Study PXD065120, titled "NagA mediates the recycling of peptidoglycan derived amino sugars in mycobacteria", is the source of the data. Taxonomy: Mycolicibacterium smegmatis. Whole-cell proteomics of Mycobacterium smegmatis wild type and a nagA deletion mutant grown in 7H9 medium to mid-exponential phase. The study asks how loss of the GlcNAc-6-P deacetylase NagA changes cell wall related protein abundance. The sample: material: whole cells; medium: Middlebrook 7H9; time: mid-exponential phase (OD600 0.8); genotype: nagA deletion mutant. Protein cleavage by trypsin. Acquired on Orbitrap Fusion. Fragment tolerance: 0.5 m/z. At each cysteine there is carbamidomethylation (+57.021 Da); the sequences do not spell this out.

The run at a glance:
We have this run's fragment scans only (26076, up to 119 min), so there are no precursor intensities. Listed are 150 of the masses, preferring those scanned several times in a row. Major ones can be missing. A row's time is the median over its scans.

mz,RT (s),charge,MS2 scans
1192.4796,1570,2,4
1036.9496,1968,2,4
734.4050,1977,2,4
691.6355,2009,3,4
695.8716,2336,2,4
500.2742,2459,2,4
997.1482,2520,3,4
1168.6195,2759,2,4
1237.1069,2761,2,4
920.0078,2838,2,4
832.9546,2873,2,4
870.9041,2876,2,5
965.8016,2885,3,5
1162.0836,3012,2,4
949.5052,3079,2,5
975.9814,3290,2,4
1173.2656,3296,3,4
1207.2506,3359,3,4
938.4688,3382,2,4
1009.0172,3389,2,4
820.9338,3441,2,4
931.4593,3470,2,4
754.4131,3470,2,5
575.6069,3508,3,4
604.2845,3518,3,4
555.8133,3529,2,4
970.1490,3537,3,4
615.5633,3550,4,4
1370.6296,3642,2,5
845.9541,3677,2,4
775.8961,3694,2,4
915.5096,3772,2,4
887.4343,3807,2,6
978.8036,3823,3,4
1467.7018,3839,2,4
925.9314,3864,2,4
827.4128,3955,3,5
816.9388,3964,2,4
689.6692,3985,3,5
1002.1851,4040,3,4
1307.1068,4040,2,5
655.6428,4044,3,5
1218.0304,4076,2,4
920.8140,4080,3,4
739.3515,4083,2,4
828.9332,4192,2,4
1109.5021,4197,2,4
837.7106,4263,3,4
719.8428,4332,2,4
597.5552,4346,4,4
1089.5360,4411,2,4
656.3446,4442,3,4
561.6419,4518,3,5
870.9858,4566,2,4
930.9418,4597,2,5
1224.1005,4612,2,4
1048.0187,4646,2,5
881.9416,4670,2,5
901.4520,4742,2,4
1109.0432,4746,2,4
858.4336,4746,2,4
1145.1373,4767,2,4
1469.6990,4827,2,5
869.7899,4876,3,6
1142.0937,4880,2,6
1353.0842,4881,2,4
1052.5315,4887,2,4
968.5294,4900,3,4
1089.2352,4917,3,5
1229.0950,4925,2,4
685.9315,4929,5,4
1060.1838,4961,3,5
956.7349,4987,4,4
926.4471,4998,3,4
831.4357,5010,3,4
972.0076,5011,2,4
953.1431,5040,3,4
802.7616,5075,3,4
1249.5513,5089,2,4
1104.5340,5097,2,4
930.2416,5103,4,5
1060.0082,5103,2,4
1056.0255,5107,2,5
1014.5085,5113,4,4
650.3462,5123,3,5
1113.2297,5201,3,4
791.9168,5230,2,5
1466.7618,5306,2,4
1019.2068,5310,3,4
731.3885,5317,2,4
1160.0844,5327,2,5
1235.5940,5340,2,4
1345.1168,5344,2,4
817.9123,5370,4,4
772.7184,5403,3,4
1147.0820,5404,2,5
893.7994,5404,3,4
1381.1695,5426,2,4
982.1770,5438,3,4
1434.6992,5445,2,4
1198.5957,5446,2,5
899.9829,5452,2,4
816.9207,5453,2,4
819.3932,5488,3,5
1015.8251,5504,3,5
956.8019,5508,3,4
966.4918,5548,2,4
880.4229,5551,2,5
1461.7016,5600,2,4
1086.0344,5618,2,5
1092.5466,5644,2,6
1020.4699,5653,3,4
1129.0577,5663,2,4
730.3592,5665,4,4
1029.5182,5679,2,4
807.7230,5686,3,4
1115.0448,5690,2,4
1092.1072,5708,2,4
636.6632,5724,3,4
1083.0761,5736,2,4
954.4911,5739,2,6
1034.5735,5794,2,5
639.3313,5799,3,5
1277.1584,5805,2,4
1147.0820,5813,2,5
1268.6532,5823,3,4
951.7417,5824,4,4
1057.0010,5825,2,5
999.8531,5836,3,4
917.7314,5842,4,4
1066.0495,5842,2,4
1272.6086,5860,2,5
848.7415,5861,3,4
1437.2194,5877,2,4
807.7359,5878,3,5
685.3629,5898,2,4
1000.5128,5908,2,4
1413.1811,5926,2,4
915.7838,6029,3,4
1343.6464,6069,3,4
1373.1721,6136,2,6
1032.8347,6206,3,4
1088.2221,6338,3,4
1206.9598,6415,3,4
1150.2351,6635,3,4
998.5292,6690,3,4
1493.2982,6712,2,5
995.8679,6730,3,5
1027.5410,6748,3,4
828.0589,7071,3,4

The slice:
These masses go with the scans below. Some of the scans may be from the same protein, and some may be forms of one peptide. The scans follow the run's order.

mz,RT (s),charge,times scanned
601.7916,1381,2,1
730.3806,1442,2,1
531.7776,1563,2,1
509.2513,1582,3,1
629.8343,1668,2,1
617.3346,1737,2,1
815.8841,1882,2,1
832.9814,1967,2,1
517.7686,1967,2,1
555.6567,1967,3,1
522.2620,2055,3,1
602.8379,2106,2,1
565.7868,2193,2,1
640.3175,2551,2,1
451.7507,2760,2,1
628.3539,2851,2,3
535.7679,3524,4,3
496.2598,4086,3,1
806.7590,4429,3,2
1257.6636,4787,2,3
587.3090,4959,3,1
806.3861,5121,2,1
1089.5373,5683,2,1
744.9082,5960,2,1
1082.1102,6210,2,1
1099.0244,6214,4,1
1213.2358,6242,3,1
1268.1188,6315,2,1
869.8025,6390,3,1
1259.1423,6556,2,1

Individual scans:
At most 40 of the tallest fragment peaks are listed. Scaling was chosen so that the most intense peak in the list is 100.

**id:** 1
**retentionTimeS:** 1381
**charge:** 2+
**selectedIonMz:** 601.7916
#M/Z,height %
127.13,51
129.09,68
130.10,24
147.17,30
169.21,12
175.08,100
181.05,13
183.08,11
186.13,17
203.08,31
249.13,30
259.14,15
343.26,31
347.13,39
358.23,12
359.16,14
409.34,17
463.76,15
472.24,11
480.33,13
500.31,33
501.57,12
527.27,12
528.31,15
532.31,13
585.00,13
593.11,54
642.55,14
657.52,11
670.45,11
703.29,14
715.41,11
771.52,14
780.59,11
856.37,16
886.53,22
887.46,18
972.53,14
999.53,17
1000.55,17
Top hit: RLDDAVADGDR, confident, 99%
Source protein: Mycocerosic acid synthase-like polyketide synthase (pks5, A0R1E8)
Peak labels:
129.09  a1
175.08  y1
343.26  y7-H2O++
347.13  y3
472.24  a4
500.31  b4
593.11  parent-H2O++
670.45  b6
703.29  y7
856.37  b8

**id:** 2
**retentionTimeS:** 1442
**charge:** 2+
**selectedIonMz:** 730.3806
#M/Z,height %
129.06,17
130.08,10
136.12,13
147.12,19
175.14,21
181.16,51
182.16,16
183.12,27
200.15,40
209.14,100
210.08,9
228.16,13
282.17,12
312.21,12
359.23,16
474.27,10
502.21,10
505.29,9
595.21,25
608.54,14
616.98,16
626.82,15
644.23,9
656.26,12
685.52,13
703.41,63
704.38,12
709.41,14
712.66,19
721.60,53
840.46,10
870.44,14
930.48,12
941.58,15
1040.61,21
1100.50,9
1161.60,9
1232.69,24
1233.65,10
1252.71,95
Top hit: QVAGYTHPTSGTIK, confident, 99%
Source protein: Conserved transmembrane ATP-binding protein ABC transporter (MSMEI_1603, I7G4H0)
Peak labels:
129.06  y1-H2O
136.12  imm(Y)
147.12  y1
200.15  a2
228.16  b2
282.17  b3-NH3
502.21  b5-NH3
505.29  y5
616.98  y12++
703.41  y7
704.38  y7 isotope
721.60  parent-H2O++
840.46  y8
941.58  y9
1161.60  y11
1232.69  y12
1233.65  y12 isotope

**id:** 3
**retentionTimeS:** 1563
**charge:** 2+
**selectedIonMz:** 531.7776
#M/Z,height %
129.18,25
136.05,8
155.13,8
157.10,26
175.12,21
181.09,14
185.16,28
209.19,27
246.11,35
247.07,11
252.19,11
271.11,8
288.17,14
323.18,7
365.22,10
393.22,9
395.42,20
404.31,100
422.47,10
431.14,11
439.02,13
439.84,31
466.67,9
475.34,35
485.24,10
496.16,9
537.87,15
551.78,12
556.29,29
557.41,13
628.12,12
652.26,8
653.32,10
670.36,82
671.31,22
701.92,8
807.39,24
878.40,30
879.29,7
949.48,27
Top hit: IAAHNAYFR, confident, 99%
Source protein: Enoyl-CoA hydratase (echA12, I7G1B9)
Peak labels:
136.05  imm(Y)
157.10  a2 or y1-H2O
175.12  y1
185.16  b2
365.22  a4
393.22  b4
404.31  y6++
439.84  y7++
475.34  y8++
485.24  y3
556.29  y4
557.41  y4 isotope
653.32  y5-NH3
670.36  y5
671.31  y5 isotope
807.39  y6
878.40  y7
879.29  y7 isotope
949.48  y8

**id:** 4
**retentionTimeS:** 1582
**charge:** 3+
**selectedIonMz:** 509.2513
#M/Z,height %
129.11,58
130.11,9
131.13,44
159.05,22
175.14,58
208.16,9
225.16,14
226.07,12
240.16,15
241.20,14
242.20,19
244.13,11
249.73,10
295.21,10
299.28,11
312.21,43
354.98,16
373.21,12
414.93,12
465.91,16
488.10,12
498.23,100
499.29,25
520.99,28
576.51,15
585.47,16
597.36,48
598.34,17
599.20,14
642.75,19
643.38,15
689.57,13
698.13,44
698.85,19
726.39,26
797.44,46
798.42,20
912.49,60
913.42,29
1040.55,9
Top hit: LQDEKDAEVWHR, confident, 99%
Source protein: Ribonucleoside-diphosphate reductase subunit beta (nrdF2, I7FIW0)
Peak labels:
159.05  imm(W)
175.14  y1
225.16  b2-NH3
242.20  b2
249.73  y3++
295.21  y2-NH3
312.21  y2
498.23  y3
499.29  y3 isotope
520.99  y8++
576.51  y9-H2O++
585.47  y9++
597.36  y4
598.34  y4 isotope
642.75  y10++
726.39  y5
797.44  y6
798.42  y6 isotope
912.49  y7
913.42  y7 isotope
1040.55  y8

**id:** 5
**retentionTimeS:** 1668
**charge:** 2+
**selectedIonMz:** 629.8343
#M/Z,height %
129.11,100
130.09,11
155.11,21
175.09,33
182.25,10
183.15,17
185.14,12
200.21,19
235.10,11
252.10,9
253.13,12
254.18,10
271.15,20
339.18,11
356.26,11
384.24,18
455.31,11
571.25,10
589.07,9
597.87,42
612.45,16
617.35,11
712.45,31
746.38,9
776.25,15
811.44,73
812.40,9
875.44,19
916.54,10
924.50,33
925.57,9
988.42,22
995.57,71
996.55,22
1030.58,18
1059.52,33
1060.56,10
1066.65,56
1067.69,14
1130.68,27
Top hit: KAAIVM[Oxidation]QYYR, confident, 99%
Source protein: Ribonucleoside-diphosphate reductase subunit beta (nrdF2, I7FIW0)
Peak labels:
175.09  y1
182.25  b2-H2O
183.15  b2-NH3
200.21  b2
253.13  b3-H2O
271.15  b3
356.26  a4
384.24  b4
455.31  a5
612.45  b6-H2O or y4-NH3
776.25  y5
875.44  y6
988.42  y7
1059.52  y8
1060.56  y8 isotope
1066.65  b9-H2O
1067.69  b9-H2O isotope
1130.68  y9

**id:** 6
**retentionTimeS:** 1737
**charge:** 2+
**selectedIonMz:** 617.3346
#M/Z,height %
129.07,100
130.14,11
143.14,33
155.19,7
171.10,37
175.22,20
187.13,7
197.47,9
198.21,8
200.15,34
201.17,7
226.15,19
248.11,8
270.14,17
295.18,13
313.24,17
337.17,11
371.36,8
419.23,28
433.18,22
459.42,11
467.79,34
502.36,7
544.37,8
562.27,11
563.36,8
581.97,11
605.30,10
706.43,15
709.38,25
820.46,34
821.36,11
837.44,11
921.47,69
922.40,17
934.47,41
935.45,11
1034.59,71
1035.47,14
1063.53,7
Top hit: AKLTNTADMIR, confident, 99%
Source protein: Ribonucleoside-diphosphate reductase subunit beta (nrdF2, I7FIW0)
Peak labels:
175.22  y1
200.15  b2
270.14  y2-H2O
295.18  b3-H2O
313.24  b3
419.23  y3
581.97  y10++
605.30  y5
706.43  y6
820.46  y7
821.36  y7 isotope
921.47  y8
922.40  y8 isotope
1034.59  y9
1035.47  y9 isotope

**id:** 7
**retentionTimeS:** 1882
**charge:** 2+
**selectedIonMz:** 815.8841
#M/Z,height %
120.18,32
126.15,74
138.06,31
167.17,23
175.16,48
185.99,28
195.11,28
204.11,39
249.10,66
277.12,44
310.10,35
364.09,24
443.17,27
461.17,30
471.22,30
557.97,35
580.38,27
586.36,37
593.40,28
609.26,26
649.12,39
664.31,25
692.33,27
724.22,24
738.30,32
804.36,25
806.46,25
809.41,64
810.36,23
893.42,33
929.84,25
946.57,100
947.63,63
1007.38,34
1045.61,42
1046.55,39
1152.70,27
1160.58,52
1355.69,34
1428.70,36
Top hit: FEGHDVHAEYASLR, confident, 99%
Source protein: Conserved transmembrane ATP-binding protein ABC transporter (MSMEI_1603, I7G4H0)
Peak labels:
175.16  y1
249.10  a2
277.12  b2
443.17  a4
471.22  b4
586.36  b5
593.40  b10++
609.26  y5
738.30  y6
804.36  b7-H2O
809.41  y7
810.36  y7 isotope
893.42  b8
946.57  y8
947.63  y8 isotope
1045.61  y9
1160.58  y10

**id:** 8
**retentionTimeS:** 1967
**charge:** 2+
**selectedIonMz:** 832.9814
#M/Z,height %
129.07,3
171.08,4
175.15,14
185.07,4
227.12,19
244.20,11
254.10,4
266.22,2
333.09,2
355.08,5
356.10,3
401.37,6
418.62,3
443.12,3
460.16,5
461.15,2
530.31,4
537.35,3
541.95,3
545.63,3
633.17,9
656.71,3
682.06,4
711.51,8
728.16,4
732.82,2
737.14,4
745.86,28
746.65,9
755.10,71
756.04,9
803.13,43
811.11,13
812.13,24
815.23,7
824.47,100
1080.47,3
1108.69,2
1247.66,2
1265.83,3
Top hit: SRPGVALVTLNRPER, fairly confident, 90%
Source protein: Enoyl-CoA hydratase (echA12, I7G1B9)
Peak labels:
175.15  y1
227.12  b2-NH3
244.20  b2
401.37  y3
633.17  b12++
711.51  y13++
745.86  b14++
824.47  parent-H2O++
1108.69  b11
1247.66  b12-NH3

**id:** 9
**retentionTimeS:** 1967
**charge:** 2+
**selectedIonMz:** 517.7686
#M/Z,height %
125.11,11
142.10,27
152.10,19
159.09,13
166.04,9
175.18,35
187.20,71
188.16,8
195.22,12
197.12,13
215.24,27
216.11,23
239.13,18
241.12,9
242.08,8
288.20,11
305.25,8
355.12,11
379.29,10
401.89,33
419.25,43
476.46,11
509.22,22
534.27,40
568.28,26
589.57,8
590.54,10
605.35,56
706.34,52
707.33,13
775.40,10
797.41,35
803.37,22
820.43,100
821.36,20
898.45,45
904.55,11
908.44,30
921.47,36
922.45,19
Compared with scan 6, this peptide measures about 199.13 Da lighter. Shared peaks include scan 6's y1, y3, y5, y6, y7 and y8.
Top hit: LTNTADMIR, confident, 99%
Source protein: Ribonucleoside-diphosphate reductase subunit beta (nrdF2, I7FIW0)
Peak labels:
175.18  y1
187.20  a2
197.12  b2-H2O
215.24  b2
288.20  y2
419.25  y3
534.27  y4
605.35  y5
706.34  y6
707.33  y6 isotope
803.37  y7-NH3
820.43  y7
821.36  y7 isotope
921.47  y8
922.45  y8 isotope

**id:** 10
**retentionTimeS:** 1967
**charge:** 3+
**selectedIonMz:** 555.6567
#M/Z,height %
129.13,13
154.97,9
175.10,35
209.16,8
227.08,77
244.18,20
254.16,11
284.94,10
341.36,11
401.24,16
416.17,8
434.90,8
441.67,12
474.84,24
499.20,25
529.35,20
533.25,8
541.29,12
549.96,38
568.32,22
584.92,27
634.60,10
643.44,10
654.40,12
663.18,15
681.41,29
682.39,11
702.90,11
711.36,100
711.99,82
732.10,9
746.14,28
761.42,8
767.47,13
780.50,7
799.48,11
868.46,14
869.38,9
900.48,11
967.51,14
The same neutral mass as scan 8, in a different charge state and at about the same time. Shared peaks include that scan's b2, b14++, y1, y3 and y13++.
Top hit: SRPGVALVTLNRPER, confident, 99%
Source protein: Enoyl-CoA hydratase (echA12, I7G1B9)
Peak labels:
175.10  y1
227.08  b2-NH3
244.18  b2
284.94  b6++
341.36  b7++
401.24  y3
474.84  y13+++
568.32  b6
584.92  y10++
634.60  y11++
663.18  y12++
681.41  b7 or b13++
711.36  y13++
746.14  b14++
767.47  y6-NH3
780.50  b8
868.46  y7-NH3
869.38  y7-NH3 isotope
967.51  y8-NH3

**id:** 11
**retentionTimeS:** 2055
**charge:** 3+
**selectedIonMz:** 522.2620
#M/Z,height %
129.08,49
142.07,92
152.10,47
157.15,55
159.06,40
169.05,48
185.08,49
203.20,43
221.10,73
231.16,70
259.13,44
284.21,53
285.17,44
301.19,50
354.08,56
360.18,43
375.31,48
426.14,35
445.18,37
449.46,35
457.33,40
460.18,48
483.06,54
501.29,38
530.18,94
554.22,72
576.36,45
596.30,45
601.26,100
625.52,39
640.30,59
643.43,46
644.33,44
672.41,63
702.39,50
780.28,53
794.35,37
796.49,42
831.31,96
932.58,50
Top hit: DTEHAPELAAAQGVR, confident, 99%
Source protein: Carboxyltransferase subunit of acetyl-CoA carboxylase (accD3, I7G8E8)
Peak labels:
483.06  b4 or b9++
530.18  y5
554.22  b5 or b11++
601.26  y6
672.41  y7
780.28  b7

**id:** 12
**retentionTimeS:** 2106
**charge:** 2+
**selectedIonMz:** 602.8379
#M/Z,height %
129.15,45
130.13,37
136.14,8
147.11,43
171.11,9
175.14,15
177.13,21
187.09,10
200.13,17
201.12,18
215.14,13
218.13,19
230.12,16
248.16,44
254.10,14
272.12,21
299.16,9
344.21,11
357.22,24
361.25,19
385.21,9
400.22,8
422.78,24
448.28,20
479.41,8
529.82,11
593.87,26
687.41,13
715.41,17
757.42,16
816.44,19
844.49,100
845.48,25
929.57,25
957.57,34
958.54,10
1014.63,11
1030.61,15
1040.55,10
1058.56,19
Top hit: GFSRPGIELTK, confident, 99%
Source protein: Enoyl-CoA hydratase (echA12, I7G1B9)
Peak labels:
129.15  y1-H2O
147.11  y1
177.13  a2
187.09  b2-H2O
230.12  y2-H2O
248.16  y2
344.21  y3-NH3
361.25  y3
422.78  b8++
448.28  b4
479.41  b9++
529.82  b10++
593.87  parent-H2O++
687.41  a7
715.41  b7
757.42  y7
816.44  a8
844.49  b8
845.48  b8 isotope
929.57  a9
957.57  b9
958.54  b9 isotope
1030.61  a10
1040.55  b10-H2O
1058.56  b10

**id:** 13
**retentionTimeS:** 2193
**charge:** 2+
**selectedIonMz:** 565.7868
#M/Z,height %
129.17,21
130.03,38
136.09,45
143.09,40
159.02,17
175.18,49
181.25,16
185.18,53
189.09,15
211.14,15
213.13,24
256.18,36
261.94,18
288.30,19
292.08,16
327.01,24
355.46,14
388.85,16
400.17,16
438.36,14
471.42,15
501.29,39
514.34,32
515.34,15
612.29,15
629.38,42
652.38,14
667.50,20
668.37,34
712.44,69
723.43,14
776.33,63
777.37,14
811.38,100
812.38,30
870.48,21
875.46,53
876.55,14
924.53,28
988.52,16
Compared with scan 5, this peptide measures about 128.10 Da lighter. Shared peaks include that scan's y1, y5, y6 and y7. Moved by the same mass: scan 5's b3 to 143.09 (b2 here), b4 to 256.18 (b3 here).
Top hit: AAIVM[Oxidation]QYYR, confident, 99%
Source protein: Ribonucleoside-diphosphate reductase subunit beta (nrdF2, I7FIW0)
Peak labels:
136.09  imm(Y)
143.09  b2
175.18  y1
256.18  b3
388.85  y5++
438.36  y6++
501.29  y3
612.29  y4-NH3 or b6-H2O
629.38  y4
776.33  y5
777.37  y5 isotope
875.46  y6
876.55  y6 isotope
988.52  y7

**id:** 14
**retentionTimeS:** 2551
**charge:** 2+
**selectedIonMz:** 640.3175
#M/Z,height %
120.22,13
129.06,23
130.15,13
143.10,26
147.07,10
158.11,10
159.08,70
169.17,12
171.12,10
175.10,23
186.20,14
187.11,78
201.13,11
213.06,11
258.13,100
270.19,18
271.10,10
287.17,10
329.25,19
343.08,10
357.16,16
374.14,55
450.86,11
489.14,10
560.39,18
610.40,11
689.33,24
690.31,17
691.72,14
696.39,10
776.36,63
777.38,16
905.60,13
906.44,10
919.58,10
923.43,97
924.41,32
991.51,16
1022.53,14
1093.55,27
Top hit: SVAVFSEADAGAR, confident, 99%
Source protein: biotin carboxylase (MSMEG_4716, A0R1D8)
Peak labels:
120.22  imm(F)
158.11  y1-NH3
159.08  a2
169.17  b2-H2O
175.10  y1
187.11  b2
258.13  b3
329.25  a4
357.16  b4 or y4-NH3
374.14  y4
489.14  y5
560.39  y6
689.33  y7
776.36  y8
777.38  y8 isotope
923.43  y9
924.41  y9 isotope
1022.53  y10
1093.55  y11

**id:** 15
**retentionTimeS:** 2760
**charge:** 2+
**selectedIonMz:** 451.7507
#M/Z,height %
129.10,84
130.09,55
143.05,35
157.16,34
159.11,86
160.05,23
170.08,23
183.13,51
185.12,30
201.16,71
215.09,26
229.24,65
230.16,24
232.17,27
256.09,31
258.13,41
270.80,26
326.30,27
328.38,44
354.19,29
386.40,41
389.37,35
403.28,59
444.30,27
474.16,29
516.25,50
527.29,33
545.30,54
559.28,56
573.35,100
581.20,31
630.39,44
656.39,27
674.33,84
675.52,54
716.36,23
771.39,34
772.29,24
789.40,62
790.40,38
Top hit: LDTGLLDR, confident, 99%
Source protein: biotin carboxylase (MSMEG_4716, A0R1D8)
Peak labels:
157.16  y1-H2O
201.16  a2
229.24  b2
403.28  y3
516.25  y4
573.35  y5
656.39  y6-H2O
674.33  y6
789.40  y7
790.40  y7 isotope

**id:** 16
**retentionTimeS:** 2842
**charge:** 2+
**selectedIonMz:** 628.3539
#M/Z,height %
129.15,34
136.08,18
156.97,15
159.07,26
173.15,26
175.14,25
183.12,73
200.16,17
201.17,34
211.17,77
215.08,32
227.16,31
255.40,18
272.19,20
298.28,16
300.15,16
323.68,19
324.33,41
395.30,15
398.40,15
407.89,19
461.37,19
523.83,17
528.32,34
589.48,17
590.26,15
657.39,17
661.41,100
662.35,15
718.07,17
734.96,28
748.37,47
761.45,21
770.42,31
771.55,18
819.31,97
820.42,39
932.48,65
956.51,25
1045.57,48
Top hit: LPLLASPSSGGTR, confident, 99%
Source protein: Carboxyltransferase subunit of acetyl-CoA carboxylase (accD3, I7G8E8)
Peak labels:
175.14  y1
183.12  a2
211.17  b2
324.33  b3
661.41  y7
662.35  y7 isotope
748.37  y8
761.45  b8-H2O
819.31  y9
820.42  y9 isotope
932.48  y10
1045.57  y11

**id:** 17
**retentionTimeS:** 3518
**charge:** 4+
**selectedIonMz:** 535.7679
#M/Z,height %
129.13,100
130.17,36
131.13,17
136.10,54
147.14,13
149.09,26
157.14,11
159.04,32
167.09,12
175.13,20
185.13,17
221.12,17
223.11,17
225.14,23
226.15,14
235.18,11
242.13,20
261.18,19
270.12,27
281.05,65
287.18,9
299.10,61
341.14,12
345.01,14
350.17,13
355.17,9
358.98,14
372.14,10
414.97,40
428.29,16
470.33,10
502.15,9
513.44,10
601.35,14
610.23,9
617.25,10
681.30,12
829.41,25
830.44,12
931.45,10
Top hit: LKPGDWYVIHSYAGYENK, fairly confident, 90%
Source protein: Transcription termination/antitermination protein NusG (nusG, A0QS44)
Peak labels:
129.13  y1-H2O
136.10  imm(Y)
147.14  y1
159.04  imm(W)
225.14  b2-NH3
242.13  b2
261.18  y2
341.14  y6++
372.14  y3-H2O
610.23  y5
681.30  y6
931.45  y8

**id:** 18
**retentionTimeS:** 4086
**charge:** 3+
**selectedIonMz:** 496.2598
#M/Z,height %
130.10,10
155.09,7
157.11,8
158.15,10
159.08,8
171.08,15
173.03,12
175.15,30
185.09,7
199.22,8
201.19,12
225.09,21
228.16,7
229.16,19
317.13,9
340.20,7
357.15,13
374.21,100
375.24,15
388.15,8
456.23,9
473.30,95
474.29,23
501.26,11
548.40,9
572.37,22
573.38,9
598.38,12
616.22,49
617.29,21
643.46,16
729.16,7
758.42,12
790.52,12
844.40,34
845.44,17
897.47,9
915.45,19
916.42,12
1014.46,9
Top hit: HSYLDIDAVVGAAR, confident, 99%
Source protein: biotin carboxylase (MSMEG_4716, A0R1D8)
Peak labels:
157.11  y1-H2O
158.15  y1-NH3
175.15  y1
225.09  b2
228.16  y2-H2O
229.16  y2-NH3
317.13  y3
357.15  y4-NH3
374.21  y4
375.24  y4 isotope
388.15  b3
456.23  y5-NH3
473.30  y5
474.29  y5 isotope
501.26  b4
548.40  b10-H2O++
572.37  y6
573.38  y6 isotope
616.22  b5
617.29  b5 isotope
643.46  y7
758.42  y8
844.40  b7
845.44  b7 isotope
897.47  b8-H2O
915.45  b8
916.42  b8 isotope
1014.46  b9

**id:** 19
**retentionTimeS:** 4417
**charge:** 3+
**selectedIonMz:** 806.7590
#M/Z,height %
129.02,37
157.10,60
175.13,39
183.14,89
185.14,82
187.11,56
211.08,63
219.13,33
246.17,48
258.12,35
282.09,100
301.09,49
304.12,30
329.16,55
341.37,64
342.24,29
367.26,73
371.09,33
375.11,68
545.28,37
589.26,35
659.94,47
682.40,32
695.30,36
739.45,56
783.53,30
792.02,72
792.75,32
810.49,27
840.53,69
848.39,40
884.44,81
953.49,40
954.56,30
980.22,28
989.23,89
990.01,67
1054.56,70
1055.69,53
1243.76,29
Top hit: IAAGEPLAIGQDDITLTGHAVEAR, confident, 99%
Source protein: biotin carboxylase (MSMEG_4716, A0R1D8)
Peak labels:
157.10  a2 or y1-H2O
175.13  y1
185.14  b2
246.17  y2
375.11  y3
545.28  y5
659.94  y19+++
682.40  y6
739.45  y7
792.02  y15++
840.53  y8 or b17++
848.39  y16++
884.44  y17++
953.49  y9
954.56  y9 isotope
980.22  y19-H2O++
989.23  y19++
1054.56  y10
1055.69  y10 isotope

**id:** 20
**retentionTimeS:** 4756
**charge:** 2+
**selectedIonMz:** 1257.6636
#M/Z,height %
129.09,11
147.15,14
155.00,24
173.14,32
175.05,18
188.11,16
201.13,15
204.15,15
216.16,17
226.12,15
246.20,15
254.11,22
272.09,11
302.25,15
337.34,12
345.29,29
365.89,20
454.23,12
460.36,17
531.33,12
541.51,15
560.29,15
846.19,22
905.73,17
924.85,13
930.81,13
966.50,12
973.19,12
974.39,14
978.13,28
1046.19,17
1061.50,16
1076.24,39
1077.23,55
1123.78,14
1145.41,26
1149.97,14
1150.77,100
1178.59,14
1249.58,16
Top hit: NTPGVTGFVGATSRPSPLSLDDVVK, fairly confident, 90%
Source protein: Transcription termination/antitermination protein NusG (nusG, A0QS44)
Peak labels:
129.09  y1-H2O
147.15  y1
188.11  a2
216.16  b2
246.20  y2
345.29  y3
460.36  y4
973.19  y19++

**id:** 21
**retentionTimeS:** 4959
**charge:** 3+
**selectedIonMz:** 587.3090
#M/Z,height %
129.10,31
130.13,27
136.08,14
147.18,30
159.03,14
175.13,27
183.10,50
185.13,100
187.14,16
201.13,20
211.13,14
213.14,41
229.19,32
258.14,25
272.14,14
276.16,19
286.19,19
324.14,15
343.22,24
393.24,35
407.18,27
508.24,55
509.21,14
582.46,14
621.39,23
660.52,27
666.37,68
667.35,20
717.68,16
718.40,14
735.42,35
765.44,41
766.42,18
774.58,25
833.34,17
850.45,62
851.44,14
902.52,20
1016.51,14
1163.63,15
Top hit: VLLDGVFNHVGTDFAR, confident, 99%
Source protein: Alpha-amylase 3 (MSMEG_3576, A0QY91)
Peak labels:
175.13  y1
185.13  a2
213.14  b2
229.19  y2-NH3
393.24  y3
508.24  y4
509.21  y4 isotope
582.46  y10++
660.52  y12++
666.37  y6
667.35  y6 isotope
717.68  y13++
765.44  y7
766.42  y7 isotope
774.58  y14++
902.52  y8
1016.51  y9
1163.63  y10

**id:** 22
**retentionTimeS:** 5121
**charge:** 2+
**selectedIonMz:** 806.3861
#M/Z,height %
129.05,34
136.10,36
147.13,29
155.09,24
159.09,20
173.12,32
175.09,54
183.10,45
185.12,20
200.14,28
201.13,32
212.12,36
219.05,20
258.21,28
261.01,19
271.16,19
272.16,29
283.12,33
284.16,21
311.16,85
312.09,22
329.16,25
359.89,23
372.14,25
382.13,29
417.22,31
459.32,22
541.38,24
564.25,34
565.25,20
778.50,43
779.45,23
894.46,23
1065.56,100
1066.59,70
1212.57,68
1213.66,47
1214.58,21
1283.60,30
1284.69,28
Top hit: EAGAAFGDDTLFLER, confident, 99%
Source protein: biotin carboxylase (MSMEG_4716, A0R1D8)
Peak labels:
173.12  a2
175.09  y1
183.10  b2-H2O
201.13  b2
258.21  b3
311.16  b4-H2O
329.16  b4
372.14  a5
382.13  b5-H2O
417.22  y3
564.25  y4
778.50  y6
779.45  y6 isotope
1065.56  y9
1066.59  y9 isotope
1212.57  y10
1213.66  y10 isotope
1283.60  y11
1284.69  y11 isotope

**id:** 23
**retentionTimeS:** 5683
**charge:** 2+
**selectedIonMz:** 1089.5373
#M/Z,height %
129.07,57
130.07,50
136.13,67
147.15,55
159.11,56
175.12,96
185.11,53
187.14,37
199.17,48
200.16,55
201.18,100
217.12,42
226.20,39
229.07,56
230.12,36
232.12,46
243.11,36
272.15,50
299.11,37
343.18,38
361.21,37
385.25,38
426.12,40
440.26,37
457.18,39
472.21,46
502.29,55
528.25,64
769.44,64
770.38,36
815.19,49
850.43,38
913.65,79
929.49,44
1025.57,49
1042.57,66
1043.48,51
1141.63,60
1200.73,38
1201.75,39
Top hit: TDTDGYGVDIVLNSVTGPAQR, fairly confident, 90%
Source protein: Mycocerosic acid synthase-like polyketide synthase (pks5, A0R1E8)
Peak labels:
136.13  imm(Y)
175.12  y1
199.17  b2-H2O
217.12  b2
472.21  b5-H2O
528.25  y5
929.49  y9
1042.57  y10
1043.48  y10 isotope
1141.63  y11

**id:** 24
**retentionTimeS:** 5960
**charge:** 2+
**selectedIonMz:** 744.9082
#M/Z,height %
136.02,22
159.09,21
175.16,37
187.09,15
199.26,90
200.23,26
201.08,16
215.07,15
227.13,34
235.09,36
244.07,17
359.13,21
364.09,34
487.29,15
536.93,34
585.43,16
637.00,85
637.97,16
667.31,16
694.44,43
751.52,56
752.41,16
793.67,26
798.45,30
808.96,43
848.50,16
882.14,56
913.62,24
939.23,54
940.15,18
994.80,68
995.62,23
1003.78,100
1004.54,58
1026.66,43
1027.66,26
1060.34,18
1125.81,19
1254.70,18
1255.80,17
Top hit: SM[Oxidation]EVLDNVILALR, confident, 99%
Source protein: Enoyl-CoA hydratase (echA12, I7G1B9)
Peak labels:
175.16  y1
235.09  b2
359.13  y3
364.09  b3
585.43  y5
798.45  y7
913.62  y8
1026.66  y9
1027.66  y9 isotope
1125.81  y10
1254.70  y11
1255.80  y11 isotope

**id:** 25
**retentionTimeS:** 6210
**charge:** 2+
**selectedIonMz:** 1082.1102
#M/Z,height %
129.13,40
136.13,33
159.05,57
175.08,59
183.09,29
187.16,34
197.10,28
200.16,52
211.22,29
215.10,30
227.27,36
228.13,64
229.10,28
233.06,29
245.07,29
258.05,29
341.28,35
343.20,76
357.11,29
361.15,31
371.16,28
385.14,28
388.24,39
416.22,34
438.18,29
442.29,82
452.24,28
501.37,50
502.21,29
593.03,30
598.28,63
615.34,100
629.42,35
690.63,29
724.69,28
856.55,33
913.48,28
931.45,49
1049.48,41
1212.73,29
Top hit: TLQVVPAELGGDAGLIGAAALAR, fairly confident, 90%
Source protein: Sugar kinase (MSMEI_1324, I7FY03)
Peak labels:
175.08  y1
187.16  a2
197.10  b2-H2O
215.10  b2
228.13  y2-H2O
341.28  y3-H2O
343.20  b3
442.29  b4
501.37  y5
629.42  y7
1212.73  y14

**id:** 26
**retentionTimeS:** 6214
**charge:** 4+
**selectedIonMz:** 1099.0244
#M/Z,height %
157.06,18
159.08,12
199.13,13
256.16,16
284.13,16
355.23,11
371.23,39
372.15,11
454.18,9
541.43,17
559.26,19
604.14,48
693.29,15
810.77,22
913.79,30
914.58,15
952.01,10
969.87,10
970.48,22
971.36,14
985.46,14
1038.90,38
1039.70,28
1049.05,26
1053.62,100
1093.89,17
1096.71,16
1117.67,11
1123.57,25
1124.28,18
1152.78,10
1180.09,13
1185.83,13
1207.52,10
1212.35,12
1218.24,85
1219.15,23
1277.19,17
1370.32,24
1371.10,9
Top hit: not identified

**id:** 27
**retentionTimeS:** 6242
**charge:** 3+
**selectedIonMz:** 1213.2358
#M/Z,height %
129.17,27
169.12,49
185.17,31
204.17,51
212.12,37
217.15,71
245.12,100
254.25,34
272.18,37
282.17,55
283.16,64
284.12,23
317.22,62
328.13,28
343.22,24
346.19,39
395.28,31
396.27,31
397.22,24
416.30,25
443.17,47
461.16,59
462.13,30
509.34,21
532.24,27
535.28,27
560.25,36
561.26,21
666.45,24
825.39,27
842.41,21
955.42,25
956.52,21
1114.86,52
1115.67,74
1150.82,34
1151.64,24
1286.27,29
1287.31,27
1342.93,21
Top hit: DETDVNPAILSALAPNADENHDFFSGSGSSYVIGK, fairly confident, 90%
Source protein: Ribonucleoside-diphosphate reductase subunit beta (nrdF2, I7FIW0)
Peak labels:
129.17  y1-H2O
204.17  y2
217.15  a2
245.12  b2
317.22  y3
328.13  b3-H2O
346.19  b3
416.30  y4
443.17  b4-H2O
461.16  b4
532.24  a5
560.25  b5
666.45  y6
825.39  b8-NH3
842.41  b8
955.42  b9
1114.86  y21++
1342.93  b25++

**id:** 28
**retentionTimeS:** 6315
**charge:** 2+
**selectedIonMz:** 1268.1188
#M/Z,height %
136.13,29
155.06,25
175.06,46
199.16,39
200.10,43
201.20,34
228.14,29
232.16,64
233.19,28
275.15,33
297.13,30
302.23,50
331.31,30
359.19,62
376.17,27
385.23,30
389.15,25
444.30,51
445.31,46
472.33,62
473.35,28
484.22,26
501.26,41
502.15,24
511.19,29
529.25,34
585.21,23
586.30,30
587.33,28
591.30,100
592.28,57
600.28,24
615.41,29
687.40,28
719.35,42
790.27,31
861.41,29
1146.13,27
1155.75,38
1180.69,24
Top hit: LIPGFGIGWSPEEYQAAGAPFDGR, fairly confident, 90%
Source protein: Hydride transferase 1 (MSMEG_3609, A0QYC5)
Peak labels:
136.13  imm(Y)
175.06  y1
199.16  a2
232.16  y2
585.21  b6
591.30  y5
719.35  y7
790.27  y8
861.41  y9
1146.13  y22-H2O++

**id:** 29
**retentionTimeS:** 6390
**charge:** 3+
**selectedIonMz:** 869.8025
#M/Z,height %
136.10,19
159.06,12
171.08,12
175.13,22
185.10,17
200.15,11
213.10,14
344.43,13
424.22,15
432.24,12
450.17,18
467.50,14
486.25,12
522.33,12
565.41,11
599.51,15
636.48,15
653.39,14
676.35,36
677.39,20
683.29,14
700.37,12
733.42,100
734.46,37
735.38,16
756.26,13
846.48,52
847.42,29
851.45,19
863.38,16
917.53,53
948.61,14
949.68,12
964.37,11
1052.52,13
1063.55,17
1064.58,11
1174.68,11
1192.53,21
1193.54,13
Top hit: IVEWLDHAVELGASGLALGPVFASR, confident, 99%
Source protein: Alpha-amylase 3 (MSMEG_3576, A0QY91)
Peak labels:
159.06  imm(W)
175.13  y1
185.10  a2
213.10  b2
653.39  b11++
676.35  y6
677.39  y6 isotope
733.42  y7
734.46  y7 isotope
756.26  b6 or y22+++
846.48  y8
847.42  y8 isotope
917.53  y9
964.37  b8
1063.55  b9
1174.68  y12
1192.53  b10
1193.54  b10 isotope

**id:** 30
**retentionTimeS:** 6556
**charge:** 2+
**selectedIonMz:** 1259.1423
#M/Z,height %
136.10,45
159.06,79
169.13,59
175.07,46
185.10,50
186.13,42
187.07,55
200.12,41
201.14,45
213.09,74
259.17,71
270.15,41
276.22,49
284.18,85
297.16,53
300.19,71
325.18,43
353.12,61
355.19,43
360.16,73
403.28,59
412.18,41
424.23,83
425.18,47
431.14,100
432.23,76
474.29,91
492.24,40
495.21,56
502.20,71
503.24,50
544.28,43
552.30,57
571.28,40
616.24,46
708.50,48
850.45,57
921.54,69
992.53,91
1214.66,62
Top hit: APDFAPATVGDEQLIAAAAYLWAR, fairly confident, 90%
Source protein: biotin carboxylase (MSMEG_4716, A0R1D8)
Peak labels:
136.10  imm(Y)
159.06  imm(W)
169.13  b2
175.07  y1
284.18  b3
431.14  b4
502.20  b5
571.28  a6
708.50  y5
850.45  y7
921.54  y8
992.53  y9

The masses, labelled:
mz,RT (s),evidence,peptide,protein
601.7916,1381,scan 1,RLDDAVADGDR,pks5
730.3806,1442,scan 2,QVAGYTHPTSGTIK,Conserved transmembrane ATP-binding protein ABC transporter (I7G4H0)
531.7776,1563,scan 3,IAAHNAYFR,echA12
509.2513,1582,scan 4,LQDEKDAEVWHR,nrdF2
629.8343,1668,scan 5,KAAIVM[Oxidation]QYYR,nrdF2
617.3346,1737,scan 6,AKLTNTADMIR,nrdF2
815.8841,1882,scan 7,FEGHDVHAEYASLR,Conserved transmembrane ATP-binding protein ABC transporter (I7G4H0)
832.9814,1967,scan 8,SRPGVALVTLNRPER,echA12
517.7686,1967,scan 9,LTNTADMIR,nrdF2
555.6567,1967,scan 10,SRPGVALVTLNRPER,echA12
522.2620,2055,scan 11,DTEHAPELAAAQGVR,accD3
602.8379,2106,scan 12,GFSRPGIELTK,echA12
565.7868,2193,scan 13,AAIVM[Oxidation]QYYR,nrdF2
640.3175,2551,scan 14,SVAVFSEADAGAR,biotin carboxylase (A0R1D8)
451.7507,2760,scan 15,LDTGLLDR,biotin carboxylase (A0R1D8)
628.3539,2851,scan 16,LPLLASPSSGGTR,accD3
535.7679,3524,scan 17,LKPGDWYVIHSYAGYENK,nusG
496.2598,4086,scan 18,HSYLDIDAVVGAAR,biotin carboxylase (A0R1D8)
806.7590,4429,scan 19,IAAGEPLAIGQDDITLTGHAVEAR,biotin carboxylase (A0R1D8)
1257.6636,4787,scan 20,NTPGVTGFVGATSRPSPLSLDDVVK,nusG
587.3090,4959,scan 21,VLLDGVFNHVGTDFAR,Alpha-amylase 3 (A0QY91)
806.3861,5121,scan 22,EAGAAFGDDTLFLER,biotin carboxylase (A0R1D8)
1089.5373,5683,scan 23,TDTDGYGVDIVLNSVTGPAQR,pks5
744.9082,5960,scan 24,SM[Oxidation]EVLDNVILALR,echA12
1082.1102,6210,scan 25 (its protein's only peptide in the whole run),TLQVVPAELGGDAGLIGAAALAR,Sugar kinase (I7FY03) (rests on one peptide)
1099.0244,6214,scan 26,not assigned,-
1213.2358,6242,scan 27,DETDVNPAILSALAPNADENHDFFSGSGSSYVIGK,nrdF2
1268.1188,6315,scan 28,LIPGFGIGWSPEEYQAAGAPFDGR,Hydride transferase 1 (A0QYC5)
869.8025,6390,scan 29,IVEWLDHAVELGASGLALGPVFASR,Alpha-amylase 3 (A0QY91)
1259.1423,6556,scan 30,APDFAPATVGDEQLIAAAAYLWAR,biotin carboxylase (A0R1D8)

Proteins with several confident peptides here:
- Scans 1 and 23: 2 peptides of Mycocerosic acid synthase-like polyketide synthase (pks5, A0R1E8). These scans cover residues 252-262 and 1621-1641 of its 2111 residues.
- Scans 2 and 7: 2 peptides of Conserved transmembrane ATP-binding protein ABC transporter (MSMEI_1603, I7G4H0). These scans cover residues 397-424 of its 902 residues.
- Scans 3, 8, 10, 12 and 24: 4 peptides of Enoyl-CoA hydratase (echA12, I7G1B9). These scans cover residues 15-29, 93-105, 134-142 and 213-223 of its 275 residues.
- Scans 4, 5, 6, 9, 13 and 27: 6 peptides of Ribonucleoside-diphosphate reductase subunit beta (nrdF2, I7FIW0). These scans cover residues 19-30, 139-148, 181-191 and 279-313 of its 324 residues.
- Scans 11 and 16: 2 peptides of Carboxyltransferase subunit of acetyl-CoA carboxylase (accD3, I7G8E8). These scans cover residues 98-110 and 412-426 of its 489 residues.
- Scans 14, 15, 18, 19, 22 and 30: 6 peptides of biotin carboxylase (MSMEG_4716, A0R1D8). These scans cover residues 34-46, 64-77, 193-207, 323-346, 444-451 and 453-476 of its 669 residues.
- Scans 17 and 20: 2 peptides of Transcription termination/antitermination protein NusG (nusG, A0QS44). These scans cover residues 85-102 and 166-190 of its 280 residues.
- Scans 21 and 29: 2 peptides of Alpha-amylase 3 (MSMEG_3576, A0QY91). These scans cover residues 40-64 and 100-115 of its 435 residues.